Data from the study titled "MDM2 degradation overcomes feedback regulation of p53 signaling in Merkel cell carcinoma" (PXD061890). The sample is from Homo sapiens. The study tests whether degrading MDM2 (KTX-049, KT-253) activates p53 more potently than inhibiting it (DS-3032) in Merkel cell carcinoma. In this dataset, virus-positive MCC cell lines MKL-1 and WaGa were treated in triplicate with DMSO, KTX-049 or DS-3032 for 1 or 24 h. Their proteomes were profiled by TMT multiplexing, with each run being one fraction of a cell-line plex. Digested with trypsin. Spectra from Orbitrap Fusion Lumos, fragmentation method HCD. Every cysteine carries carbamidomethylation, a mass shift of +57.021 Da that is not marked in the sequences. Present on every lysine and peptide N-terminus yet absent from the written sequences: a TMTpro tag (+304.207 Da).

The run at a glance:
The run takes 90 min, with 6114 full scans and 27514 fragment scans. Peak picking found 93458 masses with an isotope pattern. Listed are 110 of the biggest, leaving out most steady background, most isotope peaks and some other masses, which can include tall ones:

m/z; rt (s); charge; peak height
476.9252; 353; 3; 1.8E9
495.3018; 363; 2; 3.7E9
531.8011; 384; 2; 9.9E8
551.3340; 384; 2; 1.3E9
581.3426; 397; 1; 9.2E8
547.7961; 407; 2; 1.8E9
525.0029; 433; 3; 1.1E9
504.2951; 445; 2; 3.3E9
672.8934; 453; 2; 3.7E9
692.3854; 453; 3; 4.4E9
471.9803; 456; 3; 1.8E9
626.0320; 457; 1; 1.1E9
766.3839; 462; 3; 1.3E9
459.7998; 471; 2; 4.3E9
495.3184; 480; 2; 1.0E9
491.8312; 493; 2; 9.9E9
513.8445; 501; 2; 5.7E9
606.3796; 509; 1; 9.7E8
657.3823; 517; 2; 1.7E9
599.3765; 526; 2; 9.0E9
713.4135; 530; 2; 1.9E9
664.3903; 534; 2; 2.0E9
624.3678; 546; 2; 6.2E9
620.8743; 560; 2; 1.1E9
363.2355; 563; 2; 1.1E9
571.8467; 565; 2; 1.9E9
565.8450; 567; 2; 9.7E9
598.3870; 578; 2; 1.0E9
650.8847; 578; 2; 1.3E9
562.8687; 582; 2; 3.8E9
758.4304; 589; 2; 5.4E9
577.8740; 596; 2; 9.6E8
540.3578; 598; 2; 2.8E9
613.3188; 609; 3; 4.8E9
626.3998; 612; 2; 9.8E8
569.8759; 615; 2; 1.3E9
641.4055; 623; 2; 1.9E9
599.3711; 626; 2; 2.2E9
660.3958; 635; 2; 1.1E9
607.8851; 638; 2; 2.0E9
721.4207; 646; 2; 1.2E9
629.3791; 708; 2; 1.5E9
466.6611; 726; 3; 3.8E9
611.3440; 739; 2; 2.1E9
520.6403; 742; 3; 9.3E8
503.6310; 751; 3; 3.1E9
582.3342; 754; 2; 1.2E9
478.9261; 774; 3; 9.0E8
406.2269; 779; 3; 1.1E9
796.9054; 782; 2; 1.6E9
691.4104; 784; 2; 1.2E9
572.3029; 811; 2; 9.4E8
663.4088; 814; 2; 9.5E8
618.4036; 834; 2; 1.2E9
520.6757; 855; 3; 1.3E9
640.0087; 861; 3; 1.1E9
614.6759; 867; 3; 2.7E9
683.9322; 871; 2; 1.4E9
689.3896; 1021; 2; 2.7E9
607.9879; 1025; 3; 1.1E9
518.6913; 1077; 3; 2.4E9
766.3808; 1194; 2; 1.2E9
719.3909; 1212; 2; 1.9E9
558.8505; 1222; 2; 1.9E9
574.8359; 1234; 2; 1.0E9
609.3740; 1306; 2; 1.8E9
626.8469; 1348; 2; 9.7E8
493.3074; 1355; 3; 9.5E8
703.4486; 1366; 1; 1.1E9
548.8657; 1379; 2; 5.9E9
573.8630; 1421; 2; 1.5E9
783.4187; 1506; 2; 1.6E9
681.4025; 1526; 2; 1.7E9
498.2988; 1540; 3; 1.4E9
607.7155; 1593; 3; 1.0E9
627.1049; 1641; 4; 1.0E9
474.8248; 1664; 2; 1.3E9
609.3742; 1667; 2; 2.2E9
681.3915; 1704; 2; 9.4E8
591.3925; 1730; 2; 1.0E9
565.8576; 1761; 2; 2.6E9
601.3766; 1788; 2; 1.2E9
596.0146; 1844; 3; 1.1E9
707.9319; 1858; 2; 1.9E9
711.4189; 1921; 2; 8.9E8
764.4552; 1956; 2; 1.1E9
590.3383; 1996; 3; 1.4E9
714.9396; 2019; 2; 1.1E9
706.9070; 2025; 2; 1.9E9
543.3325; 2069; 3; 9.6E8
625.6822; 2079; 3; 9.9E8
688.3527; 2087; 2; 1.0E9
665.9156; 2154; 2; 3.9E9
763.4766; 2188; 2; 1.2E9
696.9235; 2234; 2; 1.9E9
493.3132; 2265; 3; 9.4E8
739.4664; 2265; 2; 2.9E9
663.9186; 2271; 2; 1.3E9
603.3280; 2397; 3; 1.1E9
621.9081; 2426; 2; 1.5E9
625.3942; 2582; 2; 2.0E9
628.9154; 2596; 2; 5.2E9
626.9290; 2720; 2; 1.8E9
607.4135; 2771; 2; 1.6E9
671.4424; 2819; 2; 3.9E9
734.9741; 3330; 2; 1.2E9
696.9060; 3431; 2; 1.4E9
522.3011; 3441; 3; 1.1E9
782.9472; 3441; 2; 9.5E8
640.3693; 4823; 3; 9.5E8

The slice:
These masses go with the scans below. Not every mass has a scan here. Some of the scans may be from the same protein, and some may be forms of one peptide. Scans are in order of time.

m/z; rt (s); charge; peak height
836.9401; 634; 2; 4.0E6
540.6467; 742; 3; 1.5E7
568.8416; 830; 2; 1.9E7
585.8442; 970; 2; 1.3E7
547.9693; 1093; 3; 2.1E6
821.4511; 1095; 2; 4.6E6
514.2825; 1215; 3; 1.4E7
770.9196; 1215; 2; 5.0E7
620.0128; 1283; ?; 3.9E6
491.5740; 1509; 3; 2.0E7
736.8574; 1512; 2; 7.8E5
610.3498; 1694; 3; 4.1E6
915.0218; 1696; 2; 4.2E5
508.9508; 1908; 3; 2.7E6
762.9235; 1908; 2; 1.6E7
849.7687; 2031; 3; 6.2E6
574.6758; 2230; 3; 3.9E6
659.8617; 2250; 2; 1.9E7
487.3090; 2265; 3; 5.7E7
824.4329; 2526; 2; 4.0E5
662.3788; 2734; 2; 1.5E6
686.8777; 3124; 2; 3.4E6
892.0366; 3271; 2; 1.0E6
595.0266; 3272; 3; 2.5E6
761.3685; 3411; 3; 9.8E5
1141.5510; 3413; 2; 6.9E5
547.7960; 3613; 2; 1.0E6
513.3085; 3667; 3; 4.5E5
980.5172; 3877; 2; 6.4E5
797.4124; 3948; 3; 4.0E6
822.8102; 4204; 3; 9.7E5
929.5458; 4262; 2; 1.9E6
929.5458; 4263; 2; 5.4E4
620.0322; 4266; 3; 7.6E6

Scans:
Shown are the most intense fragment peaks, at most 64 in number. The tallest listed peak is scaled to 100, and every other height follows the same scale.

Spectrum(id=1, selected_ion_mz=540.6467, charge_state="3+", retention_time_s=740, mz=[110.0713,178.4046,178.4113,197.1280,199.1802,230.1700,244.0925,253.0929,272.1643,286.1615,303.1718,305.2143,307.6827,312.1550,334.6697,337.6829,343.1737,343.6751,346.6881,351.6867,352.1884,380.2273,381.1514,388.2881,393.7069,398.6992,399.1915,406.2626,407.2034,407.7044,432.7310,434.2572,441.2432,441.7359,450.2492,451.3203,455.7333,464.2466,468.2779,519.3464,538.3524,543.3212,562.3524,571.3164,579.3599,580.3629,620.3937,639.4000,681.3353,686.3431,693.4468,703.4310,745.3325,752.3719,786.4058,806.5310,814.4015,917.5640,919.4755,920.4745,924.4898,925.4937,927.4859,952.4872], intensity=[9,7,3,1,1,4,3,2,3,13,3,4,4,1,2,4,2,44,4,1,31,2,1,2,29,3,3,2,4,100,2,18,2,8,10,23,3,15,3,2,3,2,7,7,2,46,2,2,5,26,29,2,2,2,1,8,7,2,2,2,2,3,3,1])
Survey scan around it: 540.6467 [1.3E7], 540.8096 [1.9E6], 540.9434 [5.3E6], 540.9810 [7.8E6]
Fragment annotation:
451.32 y1 +K
580.36 y2 +E
693.45 y3 +I
806.53 y4 +L
434.26 b1 +E
571.32 b2 +H
286.16 b2^2
686.34 b3 +D
343.68 b3^2
814.40 b4 +Q
407.70 b4^2
927.49 b5 +L
464.25 b5^2
562.35 y2-H2O
917.56 y5-NH3
334.67 b3-H2O^2
398.70 b4-H2O^2
399.19 b4-NH3^2
455.73 b5-NH3^2
406.26 a1
543.32 a2
786.41 a4
244.09 int(DQ)
253.09 int(HD)
381.15 int(HDQ)
110.07 immonium H
305.21 intact tag
Matches:
#1 EHDQLIEK: 0.99
From: Exportin-1 (XPO1, O14980)

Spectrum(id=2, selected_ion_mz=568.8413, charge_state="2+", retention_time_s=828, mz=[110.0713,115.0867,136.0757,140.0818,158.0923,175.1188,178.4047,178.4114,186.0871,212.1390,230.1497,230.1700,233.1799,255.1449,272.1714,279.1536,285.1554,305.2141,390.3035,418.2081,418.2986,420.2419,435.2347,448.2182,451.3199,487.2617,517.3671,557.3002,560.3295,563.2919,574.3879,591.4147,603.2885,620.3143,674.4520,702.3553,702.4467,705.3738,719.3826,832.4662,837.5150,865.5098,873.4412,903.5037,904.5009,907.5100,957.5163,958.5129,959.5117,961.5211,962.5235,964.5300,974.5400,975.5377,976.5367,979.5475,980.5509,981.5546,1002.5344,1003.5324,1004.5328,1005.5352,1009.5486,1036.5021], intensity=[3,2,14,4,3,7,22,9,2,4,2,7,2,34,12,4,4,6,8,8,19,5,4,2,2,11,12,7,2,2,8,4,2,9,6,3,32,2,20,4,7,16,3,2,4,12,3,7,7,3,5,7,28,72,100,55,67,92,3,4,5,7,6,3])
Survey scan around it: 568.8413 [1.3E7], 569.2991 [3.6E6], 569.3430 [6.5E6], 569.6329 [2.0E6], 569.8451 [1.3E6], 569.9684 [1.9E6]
Fragment annotation:
175.12 y1 +R
272.17 y2 +P
435.23 y3 +Y
563.29 y4 +Q
620.31 y5 +G
719.38 y6 +V
418.30 b1 +I
517.37 b2 +V
574.39 b3 +G
702.45 b4 +Q
865.51 b5 +Y
158.09 y1-NH3
255.14 y2-NH3
418.21 y3-NH3
603.29 y5-NH3
702.36 y6-NH3
390.30 a1
674.45 a4
837.52 a5
560.33 precursor-NH3^2
285.16 int(VGQ)
448.22 int(VGQY)
136.08 immonium Y
305.21 intact tag
Matches:
#1 IVGQYPR: 0.99
From: Exportin-1 (XPO1, O14980)

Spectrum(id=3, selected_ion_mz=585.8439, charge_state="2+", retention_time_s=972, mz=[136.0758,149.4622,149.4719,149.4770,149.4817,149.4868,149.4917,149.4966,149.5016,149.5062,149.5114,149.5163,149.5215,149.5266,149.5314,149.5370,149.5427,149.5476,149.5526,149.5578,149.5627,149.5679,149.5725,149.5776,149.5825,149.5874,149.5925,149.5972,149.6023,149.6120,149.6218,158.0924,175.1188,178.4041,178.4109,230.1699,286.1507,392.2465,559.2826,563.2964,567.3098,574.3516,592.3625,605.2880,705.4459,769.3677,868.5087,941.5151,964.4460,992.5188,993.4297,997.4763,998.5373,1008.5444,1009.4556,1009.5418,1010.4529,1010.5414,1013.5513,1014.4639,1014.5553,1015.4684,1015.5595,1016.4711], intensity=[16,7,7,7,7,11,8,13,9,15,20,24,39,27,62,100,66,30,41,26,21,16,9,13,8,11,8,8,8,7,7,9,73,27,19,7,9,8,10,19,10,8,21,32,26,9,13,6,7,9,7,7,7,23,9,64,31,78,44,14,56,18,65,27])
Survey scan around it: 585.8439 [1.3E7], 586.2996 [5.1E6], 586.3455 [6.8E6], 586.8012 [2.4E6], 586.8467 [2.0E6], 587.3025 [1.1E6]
Fragment annotation:
175.12 y1 +R
392.25 b1 +S
592.36 b3 +IS
705.45 b4 +L
868.51 b5 +Y
158.09 y1-NH3
286.15 y2-NH3
574.35 b3-H2O
136.08 immonium Y
Matches:
#1 SISLYQR: 0.90
From: Protein FAM210A (FAM210A, Q96ND0)

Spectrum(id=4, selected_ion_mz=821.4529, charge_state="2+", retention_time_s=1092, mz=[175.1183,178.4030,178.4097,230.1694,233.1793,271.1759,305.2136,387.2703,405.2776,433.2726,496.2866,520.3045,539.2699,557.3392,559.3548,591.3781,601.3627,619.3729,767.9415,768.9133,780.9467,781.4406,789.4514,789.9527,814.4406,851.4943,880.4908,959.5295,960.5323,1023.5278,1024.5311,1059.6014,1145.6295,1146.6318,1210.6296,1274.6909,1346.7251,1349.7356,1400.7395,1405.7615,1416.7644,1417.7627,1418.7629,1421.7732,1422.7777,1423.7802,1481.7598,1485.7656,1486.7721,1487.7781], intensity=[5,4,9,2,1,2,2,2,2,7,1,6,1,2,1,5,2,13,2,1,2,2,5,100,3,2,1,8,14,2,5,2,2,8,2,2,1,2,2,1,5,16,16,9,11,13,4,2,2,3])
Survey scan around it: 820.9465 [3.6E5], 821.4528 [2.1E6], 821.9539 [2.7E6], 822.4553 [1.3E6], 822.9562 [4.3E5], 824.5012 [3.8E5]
Fragment annotation:
175.12 y1 +R
387.27 y3 +VI
559.35 y5 +AT
1023.53 y9
433.27 b1 +Q
520.30 b2 +S
619.37 b3 +V
271.18 y2-NH3
959.53 y9-CH4SO
1145.63 y11-CH4SO
601.36 b3-H2O
405.28 a1
591.38 a3
789.45 precursor-CH4SO^2
305.21 intact tag
Matches:
#1 QSVPYGM[Oxidation]ATVIR: 0.90
From: Junctophilin-1 (JPH1, Q9HDC5)

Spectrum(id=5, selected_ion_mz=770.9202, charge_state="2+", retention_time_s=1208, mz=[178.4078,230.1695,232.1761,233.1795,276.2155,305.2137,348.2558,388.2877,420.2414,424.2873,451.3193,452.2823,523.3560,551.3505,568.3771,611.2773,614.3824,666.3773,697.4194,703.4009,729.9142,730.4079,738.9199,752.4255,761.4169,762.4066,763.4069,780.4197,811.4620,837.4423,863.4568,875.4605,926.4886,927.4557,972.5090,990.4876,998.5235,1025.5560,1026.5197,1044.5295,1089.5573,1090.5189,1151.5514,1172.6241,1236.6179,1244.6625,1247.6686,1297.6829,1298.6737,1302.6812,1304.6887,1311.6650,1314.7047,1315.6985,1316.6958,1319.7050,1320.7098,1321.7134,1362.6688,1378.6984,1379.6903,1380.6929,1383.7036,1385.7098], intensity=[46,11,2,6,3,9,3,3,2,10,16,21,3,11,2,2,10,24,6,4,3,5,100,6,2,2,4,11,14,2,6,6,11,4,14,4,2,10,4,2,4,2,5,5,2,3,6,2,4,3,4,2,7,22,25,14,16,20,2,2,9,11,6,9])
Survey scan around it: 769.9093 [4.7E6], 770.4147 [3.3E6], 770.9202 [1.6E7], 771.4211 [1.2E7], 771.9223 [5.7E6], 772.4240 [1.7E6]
Fragment annotation:
451.32 y1 +K
614.38 y2 +Y
761.42 y3 +M[Oxidation]
875.46 y4 +N
990.49 y5 +D
1089.56 y6 +V
452.28 b1 +F
551.35 b2 +V
666.38 b3 +D
780.42 b4 +N
927.46 b5 +M[Oxidation]
1090.52 b6 +Y
697.42 y3-CH4SO
811.46 y4-CH4SO
926.49 y5-CH4SO
1025.56 y6-CH4SO
863.46 b5-CH4SO
1026.52 b6-CH4SO
424.29 a1
523.36 a2
752.43 a4
738.92 precursor-CH4SO^2
762.41 precursor-NH3^2
305.21 intact tag
Matches:
#1 FVDNM[Oxidation]YK: 0.99
From: G-patch domain and KOW motifs-containing protein (GPKOW, Q92917)

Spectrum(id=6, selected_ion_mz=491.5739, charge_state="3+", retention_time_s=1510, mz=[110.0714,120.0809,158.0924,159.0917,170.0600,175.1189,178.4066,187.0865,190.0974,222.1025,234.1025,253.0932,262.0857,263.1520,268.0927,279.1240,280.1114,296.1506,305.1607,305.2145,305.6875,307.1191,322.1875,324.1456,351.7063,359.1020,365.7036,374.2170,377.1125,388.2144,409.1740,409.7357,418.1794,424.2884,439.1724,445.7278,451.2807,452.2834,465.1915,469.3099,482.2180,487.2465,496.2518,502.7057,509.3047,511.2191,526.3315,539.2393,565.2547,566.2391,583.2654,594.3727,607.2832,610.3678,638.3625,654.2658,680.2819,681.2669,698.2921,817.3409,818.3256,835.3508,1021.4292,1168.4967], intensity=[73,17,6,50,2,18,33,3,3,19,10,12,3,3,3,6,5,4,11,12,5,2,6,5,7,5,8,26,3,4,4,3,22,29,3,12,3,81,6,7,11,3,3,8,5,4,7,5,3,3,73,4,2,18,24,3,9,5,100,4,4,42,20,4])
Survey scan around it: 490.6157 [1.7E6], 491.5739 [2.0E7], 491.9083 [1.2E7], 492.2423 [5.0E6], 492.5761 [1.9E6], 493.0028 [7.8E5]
Fragment annotation:
175.12 y1 +R
322.19 y2 +F
482.22 y3 +C
583.27 y4 +T
698.29 y5 +D
835.35 y6 +H
418.18 y6^2
279.12 y6^3
1021.43 y7 +W
511.22 y7^2
452.28 b1 +F
638.36 b2 +W
388.21 b3^2 +H
445.73 b4^2 +D
496.25 b5^2 +T
158.09 y1-NH3
305.16 y2-NH3
465.19 y3-NH3
565.25 y4-H2O
566.24 y4-NH3
680.28 y5-H2O
681.27 y5-NH3
817.34 y6-H2O
818.33 y6-NH3
409.17 y6-H2O^2
502.71 y7-NH3^2
487.25 b5-H2O^2
424.29 a1
610.37 a2
253.09 int(HD)
262.09 int(TC)
296.15 int(WH-CO)
324.15 int(WH)
359.10 int(DTC-H2O)
377.11 int(DTC)
439.17 int(WHD)
110.07 immonium H
120.08 immonium F
159.09 immonium W
305.21 intact tag
Matches:
#1 FWHDTCFR: 0.99
From: Isoform 1 of Four and a half LIM domains protein 1 (FHL1, Q13642-1) (or a close relative)

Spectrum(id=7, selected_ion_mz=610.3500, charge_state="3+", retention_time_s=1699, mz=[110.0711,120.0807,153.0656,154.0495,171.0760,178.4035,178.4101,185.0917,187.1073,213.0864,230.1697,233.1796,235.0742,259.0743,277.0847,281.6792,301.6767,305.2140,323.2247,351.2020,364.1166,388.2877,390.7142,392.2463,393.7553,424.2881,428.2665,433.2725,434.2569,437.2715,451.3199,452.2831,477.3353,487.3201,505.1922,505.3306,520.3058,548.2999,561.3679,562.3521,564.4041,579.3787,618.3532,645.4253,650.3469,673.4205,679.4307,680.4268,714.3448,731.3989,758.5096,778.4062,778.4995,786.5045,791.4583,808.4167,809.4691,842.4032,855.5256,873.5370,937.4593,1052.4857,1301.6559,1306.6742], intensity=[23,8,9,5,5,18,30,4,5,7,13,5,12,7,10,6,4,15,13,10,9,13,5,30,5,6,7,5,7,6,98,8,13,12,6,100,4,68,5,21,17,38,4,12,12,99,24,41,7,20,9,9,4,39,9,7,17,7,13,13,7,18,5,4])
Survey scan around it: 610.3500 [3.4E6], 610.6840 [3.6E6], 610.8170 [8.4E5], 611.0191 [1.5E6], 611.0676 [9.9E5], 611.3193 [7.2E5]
Fragment annotation:
451.32 y1 +K
579.38 y2 +Q
680.43 y3 +T
809.47 y4 +E
392.25 b1 +S
505.33 b2 +I
673.42 b4 +PA
786.50 b5 +L
873.54 b6 +S
561.37 y2-H2O
562.35 y2-NH3
281.68 y2-NH3^2
791.46 y4-H2O
487.32 b2-H2O
855.53 b6-H2O
477.34 a2
645.43 a4
758.51 a5
235.07 int(SM[Oxidation])
259.07 int(M[Oxidation]E-H2O)
277.08 int(M[Oxidation]E)
364.12 int(SM[Oxidation]E)
305.21 intact tag
Matches:
#1 SIPALSM[Oxidation]ETQK: 0.99
From: Chromosome alignment-maintaining phosphoprotein 1 (CHAMP1, Q96JM3)

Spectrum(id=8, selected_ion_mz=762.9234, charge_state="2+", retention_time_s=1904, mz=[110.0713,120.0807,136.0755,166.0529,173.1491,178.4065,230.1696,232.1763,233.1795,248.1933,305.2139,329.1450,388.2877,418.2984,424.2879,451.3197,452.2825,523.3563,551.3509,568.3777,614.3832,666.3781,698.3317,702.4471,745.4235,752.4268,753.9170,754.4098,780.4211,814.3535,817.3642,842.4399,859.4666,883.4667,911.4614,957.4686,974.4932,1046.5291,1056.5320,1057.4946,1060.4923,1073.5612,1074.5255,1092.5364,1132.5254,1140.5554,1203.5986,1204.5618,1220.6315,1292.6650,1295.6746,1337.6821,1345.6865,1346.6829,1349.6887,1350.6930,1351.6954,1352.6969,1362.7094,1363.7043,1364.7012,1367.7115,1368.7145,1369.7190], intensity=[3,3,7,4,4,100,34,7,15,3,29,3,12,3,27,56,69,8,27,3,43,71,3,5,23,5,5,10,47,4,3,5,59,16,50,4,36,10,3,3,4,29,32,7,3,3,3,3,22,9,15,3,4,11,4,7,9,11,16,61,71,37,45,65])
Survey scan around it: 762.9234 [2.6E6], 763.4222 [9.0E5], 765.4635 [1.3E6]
Compared with scan 5, the neutral mass is about 15.99 Da lighter. The peaks in common include scan 5's b1, b2, b3, b4, y1 and y2. Shifted by that mass: scan 5's b5 to 911.46, b6 to 1074.53, y3 to 745.42, y4 to 859.47, y5 to 974.49.
Fragment annotation:
451.32 y1 +K
614.38 y2 +Y
745.42 y3 +M
859.47 y4 +N
974.49 y5 +D
1073.56 y6 +V
452.28 b1 +F
551.35 b2 +V
666.38 b3 +D
780.42 b4 +N
911.46 b5 +M
1074.53 b6 +Y
842.44 y4-NH3
957.47 y5-NH3
1057.49 b6-NH3
424.29 a1
523.36 a2
752.43 a4
883.47 a5
1046.53 a6
753.92 precursor-H2O^2
754.41 precursor-NH3^2
329.15 int(VDN)
120.08 immonium F
136.08 immonium Y
305.21 intact tag
Matches:
#1 FVDNMYK: 0.99
From: G-patch domain and KOW motifs-containing protein (GPKOW, Q92917)

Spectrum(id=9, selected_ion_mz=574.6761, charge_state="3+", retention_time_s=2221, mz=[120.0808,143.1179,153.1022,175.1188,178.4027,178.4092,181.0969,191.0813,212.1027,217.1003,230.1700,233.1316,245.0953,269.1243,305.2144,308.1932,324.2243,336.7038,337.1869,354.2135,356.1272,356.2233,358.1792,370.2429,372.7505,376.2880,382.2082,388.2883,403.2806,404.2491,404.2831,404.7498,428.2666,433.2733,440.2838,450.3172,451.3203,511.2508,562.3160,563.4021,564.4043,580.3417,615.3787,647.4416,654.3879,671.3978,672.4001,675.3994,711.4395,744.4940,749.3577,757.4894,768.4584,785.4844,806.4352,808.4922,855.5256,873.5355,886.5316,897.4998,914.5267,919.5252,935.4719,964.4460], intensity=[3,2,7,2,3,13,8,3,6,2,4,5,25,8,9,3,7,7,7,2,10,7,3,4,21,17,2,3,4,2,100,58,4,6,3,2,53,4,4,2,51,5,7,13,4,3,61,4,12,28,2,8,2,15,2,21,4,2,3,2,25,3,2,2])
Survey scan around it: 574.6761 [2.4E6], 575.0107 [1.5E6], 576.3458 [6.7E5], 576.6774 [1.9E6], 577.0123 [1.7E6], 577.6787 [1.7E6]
Fragment annotation:
451.32 y1 +K
564.40 y2 +L
711.44 y3 +M[Oxidation]
356.22 y3^2
808.49 y4 +P
404.75 y4^2
404.28 b1 +V
615.38 b3 +PN
672.40 b4 +G
785.48 b5 +I
914.53 b6 +E
647.44 y3-CH4SO
324.22 y3-CH4SO^2
744.49 y4-CH4SO
372.75 y4-CH4SO^2
873.54 y5-CH4SO
919.53 y5-H2O
654.39 b4-H2O
768.46 b5-NH3
897.50 b6-NH3
376.29 a1
757.49 a5
886.53 a6
212.10 int(PN)
217.10 int(PM[Oxidation]-CO)
245.10 int(PM[Oxidation])
269.12 int(PNG)
358.18 int(PM[Oxidation]L)
382.21 int(PNGI)
511.25 int(PNGIE)
305.21 intact tag
Matches:
#1 VPNGIEPM[Oxidation]LK: 0.99
From: Cullin-5 (CUL5, Q93034)

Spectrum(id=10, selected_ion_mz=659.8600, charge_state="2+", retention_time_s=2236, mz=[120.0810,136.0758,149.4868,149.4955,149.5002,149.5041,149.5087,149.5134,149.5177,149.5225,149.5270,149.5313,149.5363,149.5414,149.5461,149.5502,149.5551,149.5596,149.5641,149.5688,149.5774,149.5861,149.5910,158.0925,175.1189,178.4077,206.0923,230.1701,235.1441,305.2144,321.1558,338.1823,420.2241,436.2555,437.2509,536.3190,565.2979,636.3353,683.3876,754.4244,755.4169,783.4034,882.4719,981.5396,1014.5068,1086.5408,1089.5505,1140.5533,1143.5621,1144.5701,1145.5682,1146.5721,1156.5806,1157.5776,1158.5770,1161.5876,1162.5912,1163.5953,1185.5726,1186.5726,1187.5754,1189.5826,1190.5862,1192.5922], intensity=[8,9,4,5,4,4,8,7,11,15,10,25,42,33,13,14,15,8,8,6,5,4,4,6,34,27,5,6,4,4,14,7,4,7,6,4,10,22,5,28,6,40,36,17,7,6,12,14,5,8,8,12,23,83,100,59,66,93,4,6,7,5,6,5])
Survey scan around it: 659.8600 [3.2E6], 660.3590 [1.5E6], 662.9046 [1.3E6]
Fragment annotation:
175.12 y1 +R
338.18 y2 +Y
437.25 y3 +V
536.32 y4 +V
683.39 y5 +F
754.42 y6 +A
436.26 b1 +M
565.30 b2 +E
636.34 b3 +A
783.40 b4 +F
882.47 b5 +V
981.54 b6 +V
158.09 y1-NH3
321.16 y2-NH3
420.22 y3-NH3
120.08 immonium F
136.08 immonium Y
305.21 intact tag
Matches:
#1 MEAFVVYR: 0.99
From: Prostaglandin reductase 1 (PTGR1, Q14914)

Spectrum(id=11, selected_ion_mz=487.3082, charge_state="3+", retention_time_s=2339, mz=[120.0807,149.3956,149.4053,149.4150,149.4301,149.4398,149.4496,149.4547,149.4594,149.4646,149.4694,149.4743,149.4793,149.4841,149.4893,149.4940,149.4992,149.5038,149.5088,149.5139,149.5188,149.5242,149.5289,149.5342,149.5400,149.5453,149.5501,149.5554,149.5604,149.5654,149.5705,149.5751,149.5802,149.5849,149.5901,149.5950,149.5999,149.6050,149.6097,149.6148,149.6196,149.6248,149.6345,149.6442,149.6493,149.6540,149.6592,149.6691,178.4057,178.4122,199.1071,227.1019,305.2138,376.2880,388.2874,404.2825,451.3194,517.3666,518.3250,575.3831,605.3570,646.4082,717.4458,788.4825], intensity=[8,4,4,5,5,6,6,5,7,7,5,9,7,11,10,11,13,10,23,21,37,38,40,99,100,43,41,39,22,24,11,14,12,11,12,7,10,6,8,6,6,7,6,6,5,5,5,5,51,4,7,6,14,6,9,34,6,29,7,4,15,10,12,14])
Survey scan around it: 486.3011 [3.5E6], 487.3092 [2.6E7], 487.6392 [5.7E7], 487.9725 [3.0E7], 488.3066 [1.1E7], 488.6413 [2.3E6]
Fragment annotation: -
Matches: no reliable match

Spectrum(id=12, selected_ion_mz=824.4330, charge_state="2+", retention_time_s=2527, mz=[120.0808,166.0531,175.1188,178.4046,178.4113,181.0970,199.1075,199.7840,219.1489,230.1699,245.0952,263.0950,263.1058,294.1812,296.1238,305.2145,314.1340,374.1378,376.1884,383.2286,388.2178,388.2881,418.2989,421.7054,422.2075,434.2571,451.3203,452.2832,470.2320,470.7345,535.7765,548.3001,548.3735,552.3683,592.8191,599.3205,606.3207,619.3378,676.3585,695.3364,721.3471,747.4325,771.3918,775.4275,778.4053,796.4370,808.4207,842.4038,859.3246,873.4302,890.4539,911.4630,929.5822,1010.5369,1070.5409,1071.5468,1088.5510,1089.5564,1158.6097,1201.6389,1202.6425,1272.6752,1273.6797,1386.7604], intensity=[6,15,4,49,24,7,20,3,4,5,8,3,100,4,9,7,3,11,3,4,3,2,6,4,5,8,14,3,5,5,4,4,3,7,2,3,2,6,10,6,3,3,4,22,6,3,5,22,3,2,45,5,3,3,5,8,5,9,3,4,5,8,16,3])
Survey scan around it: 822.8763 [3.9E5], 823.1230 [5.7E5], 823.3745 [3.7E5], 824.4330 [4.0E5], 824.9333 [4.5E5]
Fragment annotation:
166.05 y1 +M[Oxidation]
263.11 y2 +P
376.19 y3 +I
873.43 y8
434.26 b1 +E
548.30 b2 +N
619.34 b3 +A
676.36 b4 +G
775.43 b5 +V
890.45 b6 +D
1088.55 b8 +PT
1201.64 b9 +L
1272.68 b10 +A
199.11 y2-CH4SO
245.10 y2-H2O
383.23 y4-CH4SO
1070.54 b8-H2O
747.43 a5
296.12 int(DPT-H2O)
314.13 int(DPT)
305.21 intact tag
1202.64 b9 M+1
Matches:
#1 ENAGVDPTLAIPM[Oxidation]: 0.99
From: G-patch domain and KOW motifs-containing protein (GPKOW, Q92917)

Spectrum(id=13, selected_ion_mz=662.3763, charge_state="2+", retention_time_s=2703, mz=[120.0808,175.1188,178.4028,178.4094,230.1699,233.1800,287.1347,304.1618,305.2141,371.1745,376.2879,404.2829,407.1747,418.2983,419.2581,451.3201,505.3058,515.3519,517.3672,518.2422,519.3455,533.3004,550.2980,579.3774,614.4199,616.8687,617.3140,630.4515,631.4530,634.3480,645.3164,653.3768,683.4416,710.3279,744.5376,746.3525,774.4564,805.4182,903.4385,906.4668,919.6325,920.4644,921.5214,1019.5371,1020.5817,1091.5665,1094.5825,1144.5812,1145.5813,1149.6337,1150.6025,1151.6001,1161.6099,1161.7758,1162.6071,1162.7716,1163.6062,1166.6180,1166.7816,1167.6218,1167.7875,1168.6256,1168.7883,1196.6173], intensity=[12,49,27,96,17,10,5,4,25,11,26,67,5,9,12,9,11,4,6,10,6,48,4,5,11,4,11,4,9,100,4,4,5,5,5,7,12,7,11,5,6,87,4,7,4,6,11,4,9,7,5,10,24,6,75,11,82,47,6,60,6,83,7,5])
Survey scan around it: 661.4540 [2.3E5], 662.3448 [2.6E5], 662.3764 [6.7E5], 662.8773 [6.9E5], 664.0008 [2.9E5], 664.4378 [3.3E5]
Fragment annotation:
175.12 y1 +R
304.16 y2 +E
550.30 y4 +FV
710.33 y5 +C
920.46 y7 +PL
404.28 b1 +V
614.42 b3 +PL
774.46 b4 +C
921.52 b5 +F
1020.58 b6 +V
1149.63 b7 +E
287.13 y2-NH3
903.44 y7-NH3
376.29 a1
653.38 precursor-H2O^2
371.17 int(PLC)
407.17 int(CFV)
518.24 int(PLCF)
617.31 int(PLCFV)
746.35 int(PLCFVE)
120.08 immonium F
305.21 intact tag
Matches:
#1 VPLCFVER: 0.99
From: DNA mismatch repair protein Mlh3 (MLH3, Q9UHC1)

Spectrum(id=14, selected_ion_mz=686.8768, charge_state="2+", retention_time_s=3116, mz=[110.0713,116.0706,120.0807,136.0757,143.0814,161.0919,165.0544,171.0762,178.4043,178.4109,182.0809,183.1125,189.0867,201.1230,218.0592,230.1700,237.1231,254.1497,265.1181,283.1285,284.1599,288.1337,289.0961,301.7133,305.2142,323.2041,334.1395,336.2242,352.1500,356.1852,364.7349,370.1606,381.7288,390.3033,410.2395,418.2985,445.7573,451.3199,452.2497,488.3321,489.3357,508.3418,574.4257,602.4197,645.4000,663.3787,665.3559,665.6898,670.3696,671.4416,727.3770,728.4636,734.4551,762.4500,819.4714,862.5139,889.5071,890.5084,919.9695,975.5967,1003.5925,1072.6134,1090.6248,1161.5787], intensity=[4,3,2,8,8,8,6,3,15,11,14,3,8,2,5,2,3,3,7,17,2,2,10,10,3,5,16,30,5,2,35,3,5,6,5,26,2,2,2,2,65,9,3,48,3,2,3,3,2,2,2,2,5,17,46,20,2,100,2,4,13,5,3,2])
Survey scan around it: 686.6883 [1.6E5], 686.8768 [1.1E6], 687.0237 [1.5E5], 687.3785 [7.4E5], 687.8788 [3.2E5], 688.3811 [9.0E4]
Fragment annotation:
182.08 y1 +Y
283.13 y2 +T
370.16 y3 +S
418.30 b1 +I
489.34 b2 +A
602.42 b3 +I
762.45 b4 +C
819.47 b5 +G
890.51 b6 +A
1003.59 b7 +I
1090.62 b8 +S
265.12 y2-H2O
352.15 y3-H2O
1072.61 b8-H2O
390.30 a1
574.43 a3
734.46 a4
862.51 a6
975.60 a7
161.09 int(ST-CO)
171.08 int(ST-H2O)
183.11 int(IS-H2O)
189.09 int(ST)
201.12 int(IS)
218.06 int(CG)
289.10 int(CGA)
136.08 immonium Y
305.21 intact tag
Matches:
#1 IAICGAISTY: 0.99
From: Prostaglandin reductase 1 (PTGR1, Q14914)

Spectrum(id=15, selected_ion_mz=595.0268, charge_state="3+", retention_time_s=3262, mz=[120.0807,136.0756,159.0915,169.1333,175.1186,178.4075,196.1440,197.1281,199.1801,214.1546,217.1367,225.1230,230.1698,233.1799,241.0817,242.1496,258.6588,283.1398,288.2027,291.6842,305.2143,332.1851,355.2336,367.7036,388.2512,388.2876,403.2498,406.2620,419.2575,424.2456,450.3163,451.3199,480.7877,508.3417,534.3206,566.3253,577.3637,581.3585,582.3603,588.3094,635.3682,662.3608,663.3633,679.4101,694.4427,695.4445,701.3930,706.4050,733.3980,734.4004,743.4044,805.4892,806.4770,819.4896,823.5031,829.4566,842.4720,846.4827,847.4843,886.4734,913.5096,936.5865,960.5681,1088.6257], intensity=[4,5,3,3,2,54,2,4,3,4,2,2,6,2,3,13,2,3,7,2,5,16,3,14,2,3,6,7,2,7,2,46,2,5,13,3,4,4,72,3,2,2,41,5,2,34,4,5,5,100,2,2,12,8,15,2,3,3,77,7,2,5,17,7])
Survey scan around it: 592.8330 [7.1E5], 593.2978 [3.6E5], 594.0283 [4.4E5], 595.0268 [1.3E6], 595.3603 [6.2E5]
Fragment annotation:
451.32 y1 +K
582.36 y2 +M
291.68 y2^2
695.44 y3 +I
823.50 y4 +Q
936.59 y5 +I
406.26 b1 +T
534.32 b2 +Q
663.36 b3 +E
734.40 b4 +A
847.48 b5 +I
960.57 b6 +I
1088.63 b7 +Q
805.49 y4-H2O
806.48 y4-NH3
635.37 a3
706.41 a4
819.49 a5
214.15 int(IQ-CO)
242.15 int(IQ)
355.23 int(IIQ)
305.21 intact tag
Matches:
#1 TQEAIIQIMK: 0.99
From: Cullin-5 (CUL5, Q93034)

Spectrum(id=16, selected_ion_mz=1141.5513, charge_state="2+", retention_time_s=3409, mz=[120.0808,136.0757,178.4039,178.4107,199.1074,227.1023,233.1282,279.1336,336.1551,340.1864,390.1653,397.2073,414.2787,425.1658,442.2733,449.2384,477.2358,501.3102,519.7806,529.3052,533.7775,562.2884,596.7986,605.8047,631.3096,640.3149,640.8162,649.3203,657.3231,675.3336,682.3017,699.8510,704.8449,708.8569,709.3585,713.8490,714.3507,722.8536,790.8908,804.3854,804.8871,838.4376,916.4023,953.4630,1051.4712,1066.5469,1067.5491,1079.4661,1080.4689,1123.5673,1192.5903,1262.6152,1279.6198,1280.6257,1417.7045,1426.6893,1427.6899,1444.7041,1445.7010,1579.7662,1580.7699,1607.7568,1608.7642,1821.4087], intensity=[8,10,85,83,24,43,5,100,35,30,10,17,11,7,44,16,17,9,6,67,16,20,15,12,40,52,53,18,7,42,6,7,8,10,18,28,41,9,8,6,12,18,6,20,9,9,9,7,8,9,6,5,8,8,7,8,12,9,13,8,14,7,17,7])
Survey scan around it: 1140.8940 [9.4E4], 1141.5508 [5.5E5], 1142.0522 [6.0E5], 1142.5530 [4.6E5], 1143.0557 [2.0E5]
Fragment annotation:
279.13 y2 +PY
336.16 y3 +G
449.24 y4 +L
675.33 y6 +PE
442.27 b1 +H
529.31 b2 +S
838.44 b5 +PPD
953.46 b6 +D
1066.55 b7 +L
1123.57 b8 +G
605.80 b9^2 +S
649.32 b10^2 +S
1444.70 b11 +F
722.85 b11^2
1607.76 b12 +Y
804.39 b12^2
657.32 y6-H2O
1192.59 b9-H2O
596.80 b9-H2O^2
1279.62 b10-H2O
640.31 b10-H2O^2
1426.69 b11-H2O
713.85 b11-H2O^2
414.28 a1
501.31 a2
1579.77 a12
199.11 int(PE-CO)
227.10 int(PE)
340.19 int(PEL)
390.17 int(YPE)
397.21 int(PELG)
425.17 int(PPDD)
120.08 immonium F
136.08 immonium Y
640.82 b10-H2O^2 M+1
714.35 b11-H2O^2 M+1
804.89 b12^2 M+1
1067.55 b7 M+1
1280.63 b10-H2O M+1
1427.69 b11-H2O M+1
1445.70 b11 M+1
1580.77 a12 M+1
Matches:
#1 HSPPDDLGSSFYPELGPY: 0.99
From: Glycoprotein endo-alpha-1,2-mannosidase-like protein (MANEAL, Q5VSG8)

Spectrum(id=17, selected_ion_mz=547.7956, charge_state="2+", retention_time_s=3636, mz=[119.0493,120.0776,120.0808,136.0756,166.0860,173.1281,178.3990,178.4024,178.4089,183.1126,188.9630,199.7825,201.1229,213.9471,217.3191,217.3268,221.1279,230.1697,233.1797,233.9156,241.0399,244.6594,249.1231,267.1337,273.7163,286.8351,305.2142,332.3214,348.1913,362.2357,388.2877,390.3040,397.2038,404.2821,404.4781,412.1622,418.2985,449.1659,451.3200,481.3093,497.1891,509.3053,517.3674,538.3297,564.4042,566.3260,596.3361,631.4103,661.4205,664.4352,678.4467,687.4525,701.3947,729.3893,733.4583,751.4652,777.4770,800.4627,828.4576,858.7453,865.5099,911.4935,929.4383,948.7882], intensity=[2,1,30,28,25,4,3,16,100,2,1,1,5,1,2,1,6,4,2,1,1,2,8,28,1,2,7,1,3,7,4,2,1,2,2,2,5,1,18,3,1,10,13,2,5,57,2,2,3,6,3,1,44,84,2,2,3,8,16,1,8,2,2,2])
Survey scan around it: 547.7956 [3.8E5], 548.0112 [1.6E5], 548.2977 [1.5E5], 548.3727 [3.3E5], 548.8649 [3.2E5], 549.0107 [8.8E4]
Fragment annotation:
166.09 y1 +F
267.13 y2 +T
362.24 b1 +G
509.31 b2 +F
566.33 b3 +G
729.39 b4 +Y
828.46 b5 +V
249.12 y2-H2O
348.19 y3-H2O
911.49 b6-H2O
481.31 a2
538.33 a3
701.39 a4
800.46 a5
173.13 int(VT-CO)
183.11 int(VT-H2O)
201.12 int(VT)
120.08 immonium F
136.08 immonium Y
305.21 intact tag
Matches:
#1 GFGYVTF: 0.99
From: RNA-binding protein 28 (RBM28, Q9NW13) (or a close relative)

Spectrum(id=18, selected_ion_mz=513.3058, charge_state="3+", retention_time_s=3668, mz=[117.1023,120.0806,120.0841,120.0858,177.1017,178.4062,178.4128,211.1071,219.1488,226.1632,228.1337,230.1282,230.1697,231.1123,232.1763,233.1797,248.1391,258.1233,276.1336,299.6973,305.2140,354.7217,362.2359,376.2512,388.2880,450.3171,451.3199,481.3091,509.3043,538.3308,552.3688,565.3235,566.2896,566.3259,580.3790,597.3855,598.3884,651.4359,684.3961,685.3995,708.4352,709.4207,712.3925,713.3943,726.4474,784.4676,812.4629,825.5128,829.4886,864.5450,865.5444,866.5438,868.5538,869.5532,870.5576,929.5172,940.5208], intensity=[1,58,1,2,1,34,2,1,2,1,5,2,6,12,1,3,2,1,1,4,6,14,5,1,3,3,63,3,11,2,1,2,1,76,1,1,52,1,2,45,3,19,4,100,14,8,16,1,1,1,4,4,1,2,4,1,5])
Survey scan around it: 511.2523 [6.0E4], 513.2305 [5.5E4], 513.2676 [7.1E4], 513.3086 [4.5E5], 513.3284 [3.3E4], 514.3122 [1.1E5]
Fragment annotation:
451.32 y1 +K
226.16 y1^2
598.39 y2 +F
299.70 y2^2
726.45 y3 +Q
825.51 y4 +V
362.24 b1 +G
509.30 b2 +F
566.33 b3 +G
713.39 b4 +F
812.46 b5 +V
940.52 b6 +Q
580.38 y2-H2O
708.44 y3-H2O
709.42 y3-NH3
481.31 a2
538.33 a3
685.40 a4
784.47 a5
228.13 int(VQ)
248.14 int(QF-CO)
276.13 int(QF)
120.08 immonium F
305.21 intact tag
Matches:
#1 GFGFVQFK: 0.99
From: RNA-binding protein 28 (RBM28, Q9NW13)

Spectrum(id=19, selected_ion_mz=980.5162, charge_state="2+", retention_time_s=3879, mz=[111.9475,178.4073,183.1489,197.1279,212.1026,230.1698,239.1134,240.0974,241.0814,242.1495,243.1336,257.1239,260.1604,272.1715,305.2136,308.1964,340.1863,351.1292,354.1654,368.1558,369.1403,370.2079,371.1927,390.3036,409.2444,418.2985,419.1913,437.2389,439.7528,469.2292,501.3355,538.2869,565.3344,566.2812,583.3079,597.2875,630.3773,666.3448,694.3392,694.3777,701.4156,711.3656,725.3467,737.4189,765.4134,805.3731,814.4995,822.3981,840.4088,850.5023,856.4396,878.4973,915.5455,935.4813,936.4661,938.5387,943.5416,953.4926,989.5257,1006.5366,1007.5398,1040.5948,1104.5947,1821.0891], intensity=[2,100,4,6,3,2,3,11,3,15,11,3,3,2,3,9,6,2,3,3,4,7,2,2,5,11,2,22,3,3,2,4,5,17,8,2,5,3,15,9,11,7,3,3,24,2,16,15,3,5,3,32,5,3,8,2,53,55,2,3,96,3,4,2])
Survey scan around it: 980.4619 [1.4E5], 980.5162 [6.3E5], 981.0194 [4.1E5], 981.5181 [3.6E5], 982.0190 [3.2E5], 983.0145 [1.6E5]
Fragment annotation:
260.16 y2 +QI
856.44 y7
953.49 y8 +P
418.30 b1 +L
565.33 b2 +M[Oxidation]
694.38 b3 +E
765.41 b4 +A
878.50 b5 +L
1007.54 b6 +E
1104.59 b7 +P
242.15 y2-H2O
243.13 y2-NH3
370.21 y3-H2O
371.19 y3-NH3
935.48 y8-H2O
936.47 y8-NH3
501.34 b2-CH4SO
630.38 b3-CH4SO
701.42 b4-CH4SO
814.50 b5-CH4SO
943.54 b6-CH4SO
989.53 b6-H2O
1040.59 b7-CH4SO
390.30 a1
737.42 a4
850.50 a5
308.20 int(PPL)
340.19 int(LEP)
437.24 int(LEPP)
469.23 int(PLEE)
566.28 int(PPLEE)
597.29 int(PLEEQ)
694.34 int(PPLEEQ)
725.35 int(PLEEQQ)
305.21 intact tag
Matches:
#1 LM[Oxidation]EALEPPLEEQQI: 0.99
From: Chromosome alignment-maintaining phosphoprotein 1 (CHAMP1, Q96JM3)

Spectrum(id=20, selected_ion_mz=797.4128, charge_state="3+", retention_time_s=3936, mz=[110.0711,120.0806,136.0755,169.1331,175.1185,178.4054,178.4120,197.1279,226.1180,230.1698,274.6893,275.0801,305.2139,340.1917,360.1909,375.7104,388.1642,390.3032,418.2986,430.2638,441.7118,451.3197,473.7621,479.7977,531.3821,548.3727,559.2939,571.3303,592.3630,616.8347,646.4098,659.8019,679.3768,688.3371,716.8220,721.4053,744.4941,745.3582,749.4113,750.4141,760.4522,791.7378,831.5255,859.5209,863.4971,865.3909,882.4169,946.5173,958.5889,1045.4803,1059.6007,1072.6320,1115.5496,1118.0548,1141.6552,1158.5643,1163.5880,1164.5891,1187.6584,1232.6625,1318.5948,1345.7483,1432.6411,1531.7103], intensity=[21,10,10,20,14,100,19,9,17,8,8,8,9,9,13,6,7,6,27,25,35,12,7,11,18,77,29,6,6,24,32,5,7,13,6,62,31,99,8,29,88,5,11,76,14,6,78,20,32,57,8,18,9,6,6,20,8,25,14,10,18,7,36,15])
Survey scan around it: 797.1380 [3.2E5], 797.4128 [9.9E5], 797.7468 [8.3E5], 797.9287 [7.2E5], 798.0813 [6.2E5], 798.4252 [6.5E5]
Fragment annotation:
175.12 y1 +R
559.29 y5
688.34 y6 +E
745.36 y7 +G
882.42 y8 +H
441.71 y8^2
1045.48 y9 +Y
1158.56 y10 +L
1318.59 y11 +C
659.80 y11^2
1432.64 y12 +N
716.82 y12^2
1531.71 y13 +V
418.30 b1 +L
531.38 b2 +L
646.41 b3 +D
760.45 b4 +N
859.52 b5 +V
958.59 b6 +V
1072.63 b7 +N
1232.66 b8 +C
1345.75 b9 +L
865.39 y8-NH3
390.30 a1
831.53 a5
791.74 precursor-NH3^3
275.08 int(NC)
388.16 int(NCL)
110.07 immonium H
136.08 immonium Y
305.21 intact tag
Matches:
#1 LLDNVVNCLYHGEGAQQR: 0.99
From: Exportin-1 (XPO1, O14980)

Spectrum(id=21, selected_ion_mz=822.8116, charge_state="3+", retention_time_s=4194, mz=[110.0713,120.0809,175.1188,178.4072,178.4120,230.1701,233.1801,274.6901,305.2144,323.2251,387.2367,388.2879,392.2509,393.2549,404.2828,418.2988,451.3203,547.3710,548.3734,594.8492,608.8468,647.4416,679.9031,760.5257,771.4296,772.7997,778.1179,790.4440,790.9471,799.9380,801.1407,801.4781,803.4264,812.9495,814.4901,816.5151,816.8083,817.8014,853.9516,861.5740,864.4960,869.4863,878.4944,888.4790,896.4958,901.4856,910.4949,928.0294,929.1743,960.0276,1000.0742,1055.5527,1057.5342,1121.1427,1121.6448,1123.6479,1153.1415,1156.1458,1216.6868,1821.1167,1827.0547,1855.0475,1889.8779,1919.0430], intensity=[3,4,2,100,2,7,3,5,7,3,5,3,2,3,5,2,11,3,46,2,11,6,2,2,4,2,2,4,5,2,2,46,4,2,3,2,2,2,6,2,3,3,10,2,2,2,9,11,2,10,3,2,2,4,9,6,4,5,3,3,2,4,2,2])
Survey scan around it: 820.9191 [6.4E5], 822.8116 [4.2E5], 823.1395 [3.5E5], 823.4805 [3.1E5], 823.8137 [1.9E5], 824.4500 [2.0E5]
Fragment annotation:
451.32 y1 +K
548.37 y2 +P
274.69 y2^2
647.44 y3 +V
760.53 y4 +L
861.57 y5 +T
404.28 b1 +V
816.52 b5
1216.69 b8 +RED
608.85 b8^2
803.43 b11^2 +M[Oxidation]LE
853.95 b12^2 +T
910.49 b13^2 +L
1919.04 b14 +V
960.03 b14^2
901.49 b13-H2O^2
1855.05 b14-CH4SO
801.48 precursor-CH4SO^3
816.81 precursor-H2O^3
305.21 intact tag
Matches:
#1 VLEGLREDM[Oxidation]LETLVPK: 0.99
From: G-patch domain and KOW motifs-containing protein (GPKOW, Q92917)

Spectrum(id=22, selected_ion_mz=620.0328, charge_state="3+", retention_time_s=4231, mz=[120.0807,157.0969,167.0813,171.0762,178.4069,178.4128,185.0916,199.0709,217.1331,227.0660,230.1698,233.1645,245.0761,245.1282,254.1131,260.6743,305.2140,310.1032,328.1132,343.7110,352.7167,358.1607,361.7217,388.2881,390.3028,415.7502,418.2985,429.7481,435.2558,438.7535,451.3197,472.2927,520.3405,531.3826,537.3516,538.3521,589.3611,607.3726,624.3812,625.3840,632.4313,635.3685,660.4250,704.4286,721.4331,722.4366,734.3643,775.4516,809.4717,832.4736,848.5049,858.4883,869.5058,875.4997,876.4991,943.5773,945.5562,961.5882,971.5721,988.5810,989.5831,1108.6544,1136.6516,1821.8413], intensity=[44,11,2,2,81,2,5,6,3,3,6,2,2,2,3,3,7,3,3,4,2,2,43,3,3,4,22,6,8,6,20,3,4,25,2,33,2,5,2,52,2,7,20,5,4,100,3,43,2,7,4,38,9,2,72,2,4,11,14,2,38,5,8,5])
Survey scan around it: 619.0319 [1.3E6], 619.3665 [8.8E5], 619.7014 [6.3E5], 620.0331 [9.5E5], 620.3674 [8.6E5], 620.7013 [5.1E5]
Fragment annotation:
451.32 y1 +K
538.35 y2 +S
625.38 y3 +S
722.44 y4 +P
361.72 y4^2
869.51 y5 +F
435.26 y5^2
418.30 b1 +L
531.38 b2 +L
660.43 b3 +E
775.45 b4 +D
876.50 b5 +T
989.58 b6 +L
1136.65 b7 +F
520.34 y2-H2O
260.67 y2-H2O^2
607.37 y3-H2O
704.43 y4-H2O
352.72 y4-H2O^2
858.49 b5-H2O
971.57 b6-H2O
390.30 a1
632.43 a3
848.50 a5
961.59 a6
1108.65 a7
157.10 int(PS-CO)
167.08 int(PS-H2O)
185.09 int(PS)
217.13 int(FP-CO)
227.07 int(ED-H2O)
245.08 int(ED)
245.13 int(FP)
358.16 int(LED)
120.08 immonium F
305.21 intact tag
Matches:
#1 LLEDTLFPSSK: 0.99
From: Chromosome alignment-maintaining phosphoprotein 1 (CHAMP1, Q96JM3)

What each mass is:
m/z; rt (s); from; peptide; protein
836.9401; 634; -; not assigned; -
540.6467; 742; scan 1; EHDQLIEK; XPO1
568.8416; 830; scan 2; IVGQYPR; XPO1
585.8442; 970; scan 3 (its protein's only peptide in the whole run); SISLYQR; FAM210A (rests on one peptide)
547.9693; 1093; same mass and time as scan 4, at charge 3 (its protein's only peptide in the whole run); QSVPYGM[Oxidation]ATVIR; JPH1 (rests on one peptide)
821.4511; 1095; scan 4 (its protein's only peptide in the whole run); QSVPYGM[Oxidation]ATVIR; JPH1 (rests on one peptide)
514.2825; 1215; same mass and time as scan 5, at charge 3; FVDNM[Oxidation]YK; GPKOW
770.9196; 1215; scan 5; FVDNM[Oxidation]YK; GPKOW
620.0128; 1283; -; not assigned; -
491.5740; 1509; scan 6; FWHDTCFR; FHL1 (or a close relative)
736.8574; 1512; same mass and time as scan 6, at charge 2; FWHDTCFR; FHL1 (or a close relative)
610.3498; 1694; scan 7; SIPALSM[Oxidation]ETQK; CHAMP1
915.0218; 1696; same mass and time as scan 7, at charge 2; SIPALSM[Oxidation]ETQK; CHAMP1
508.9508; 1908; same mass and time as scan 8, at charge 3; FVDNMYK; GPKOW
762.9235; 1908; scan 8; FVDNMYK; GPKOW
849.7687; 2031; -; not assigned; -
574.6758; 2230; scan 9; VPNGIEPM[Oxidation]LK; CUL5
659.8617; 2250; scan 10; MEAFVVYR; PTGR1
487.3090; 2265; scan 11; not assigned; -
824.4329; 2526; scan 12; ENAGVDPTLAIPM[Oxidation]; GPKOW
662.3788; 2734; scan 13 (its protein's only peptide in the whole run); VPLCFVER; MLH3 (rests on one peptide)
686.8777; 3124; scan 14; IAICGAISTY; PTGR1
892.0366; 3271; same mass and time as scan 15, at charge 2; TQEAIIQIMK; CUL5
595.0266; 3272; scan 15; TQEAIIQIMK; CUL5
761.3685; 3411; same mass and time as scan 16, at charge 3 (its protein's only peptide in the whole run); HSPPDDLGSSFYPELGPY; MANEAL (rests on one peptide)
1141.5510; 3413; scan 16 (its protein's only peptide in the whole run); HSPPDDLGSSFYPELGPY; MANEAL (rests on one peptide)
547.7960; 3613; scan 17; GFGYVTF; RBM28 (or a close relative)
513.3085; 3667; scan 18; GFGFVQFK; RBM28
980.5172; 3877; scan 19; LM[Oxidation]EALEPPLEEQQI; CHAMP1
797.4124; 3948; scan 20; LLDNVVNCLYHGEGAQQR; XPO1
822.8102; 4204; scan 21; VLEGLREDM[Oxidation]LETLVPK; GPKOW
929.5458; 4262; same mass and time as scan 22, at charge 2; LLEDTLFPSSK; CHAMP1
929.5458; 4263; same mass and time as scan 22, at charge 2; LLEDTLFPSSK; CHAMP1
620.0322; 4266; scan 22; LLEDTLFPSSK; CHAMP1

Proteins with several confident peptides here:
- Scans 1, 2 and 20: 3 peptides of Exportin-1 (XPO1, O14980). These scans cover residues 27-44, 332-339 and 547-553 of its 1071 residues.
- Scans 5, 8, 12 and 21: 3 peptides of G-patch domain and KOW motifs-containing protein (GPKOW, Q92917). These scans cover residues 120-132, 366-372 and 401-416 of its 476 residues.
- Scans 7, 19 and 22: 3 peptides of Chromosome alignment-maintaining phosphoprotein 1 (CHAMP1, Q96JM3). These scans cover residues 126-136, 607-617 and 799-812 of its 812 residues.
- Scans 9 and 15: 2 peptides of Cullin-5 (CUL5, Q93034). These scans cover residues 303-312 and 715-724 of its 780 residues.
- Scans 10 and 14: 2 peptides of Prostaglandin reductase 1 (PTGR1, Q14914). These scans cover residues 236-245 and 267-274 of its 329 residues.
- Scans 17 and 18: 2 peptides of RNA-binding protein 28 (RBM28, Q9NW13). These scans cover residues 46-52 and 155-162 of its 759 residues. 1 of the peptides could also come from a close relative.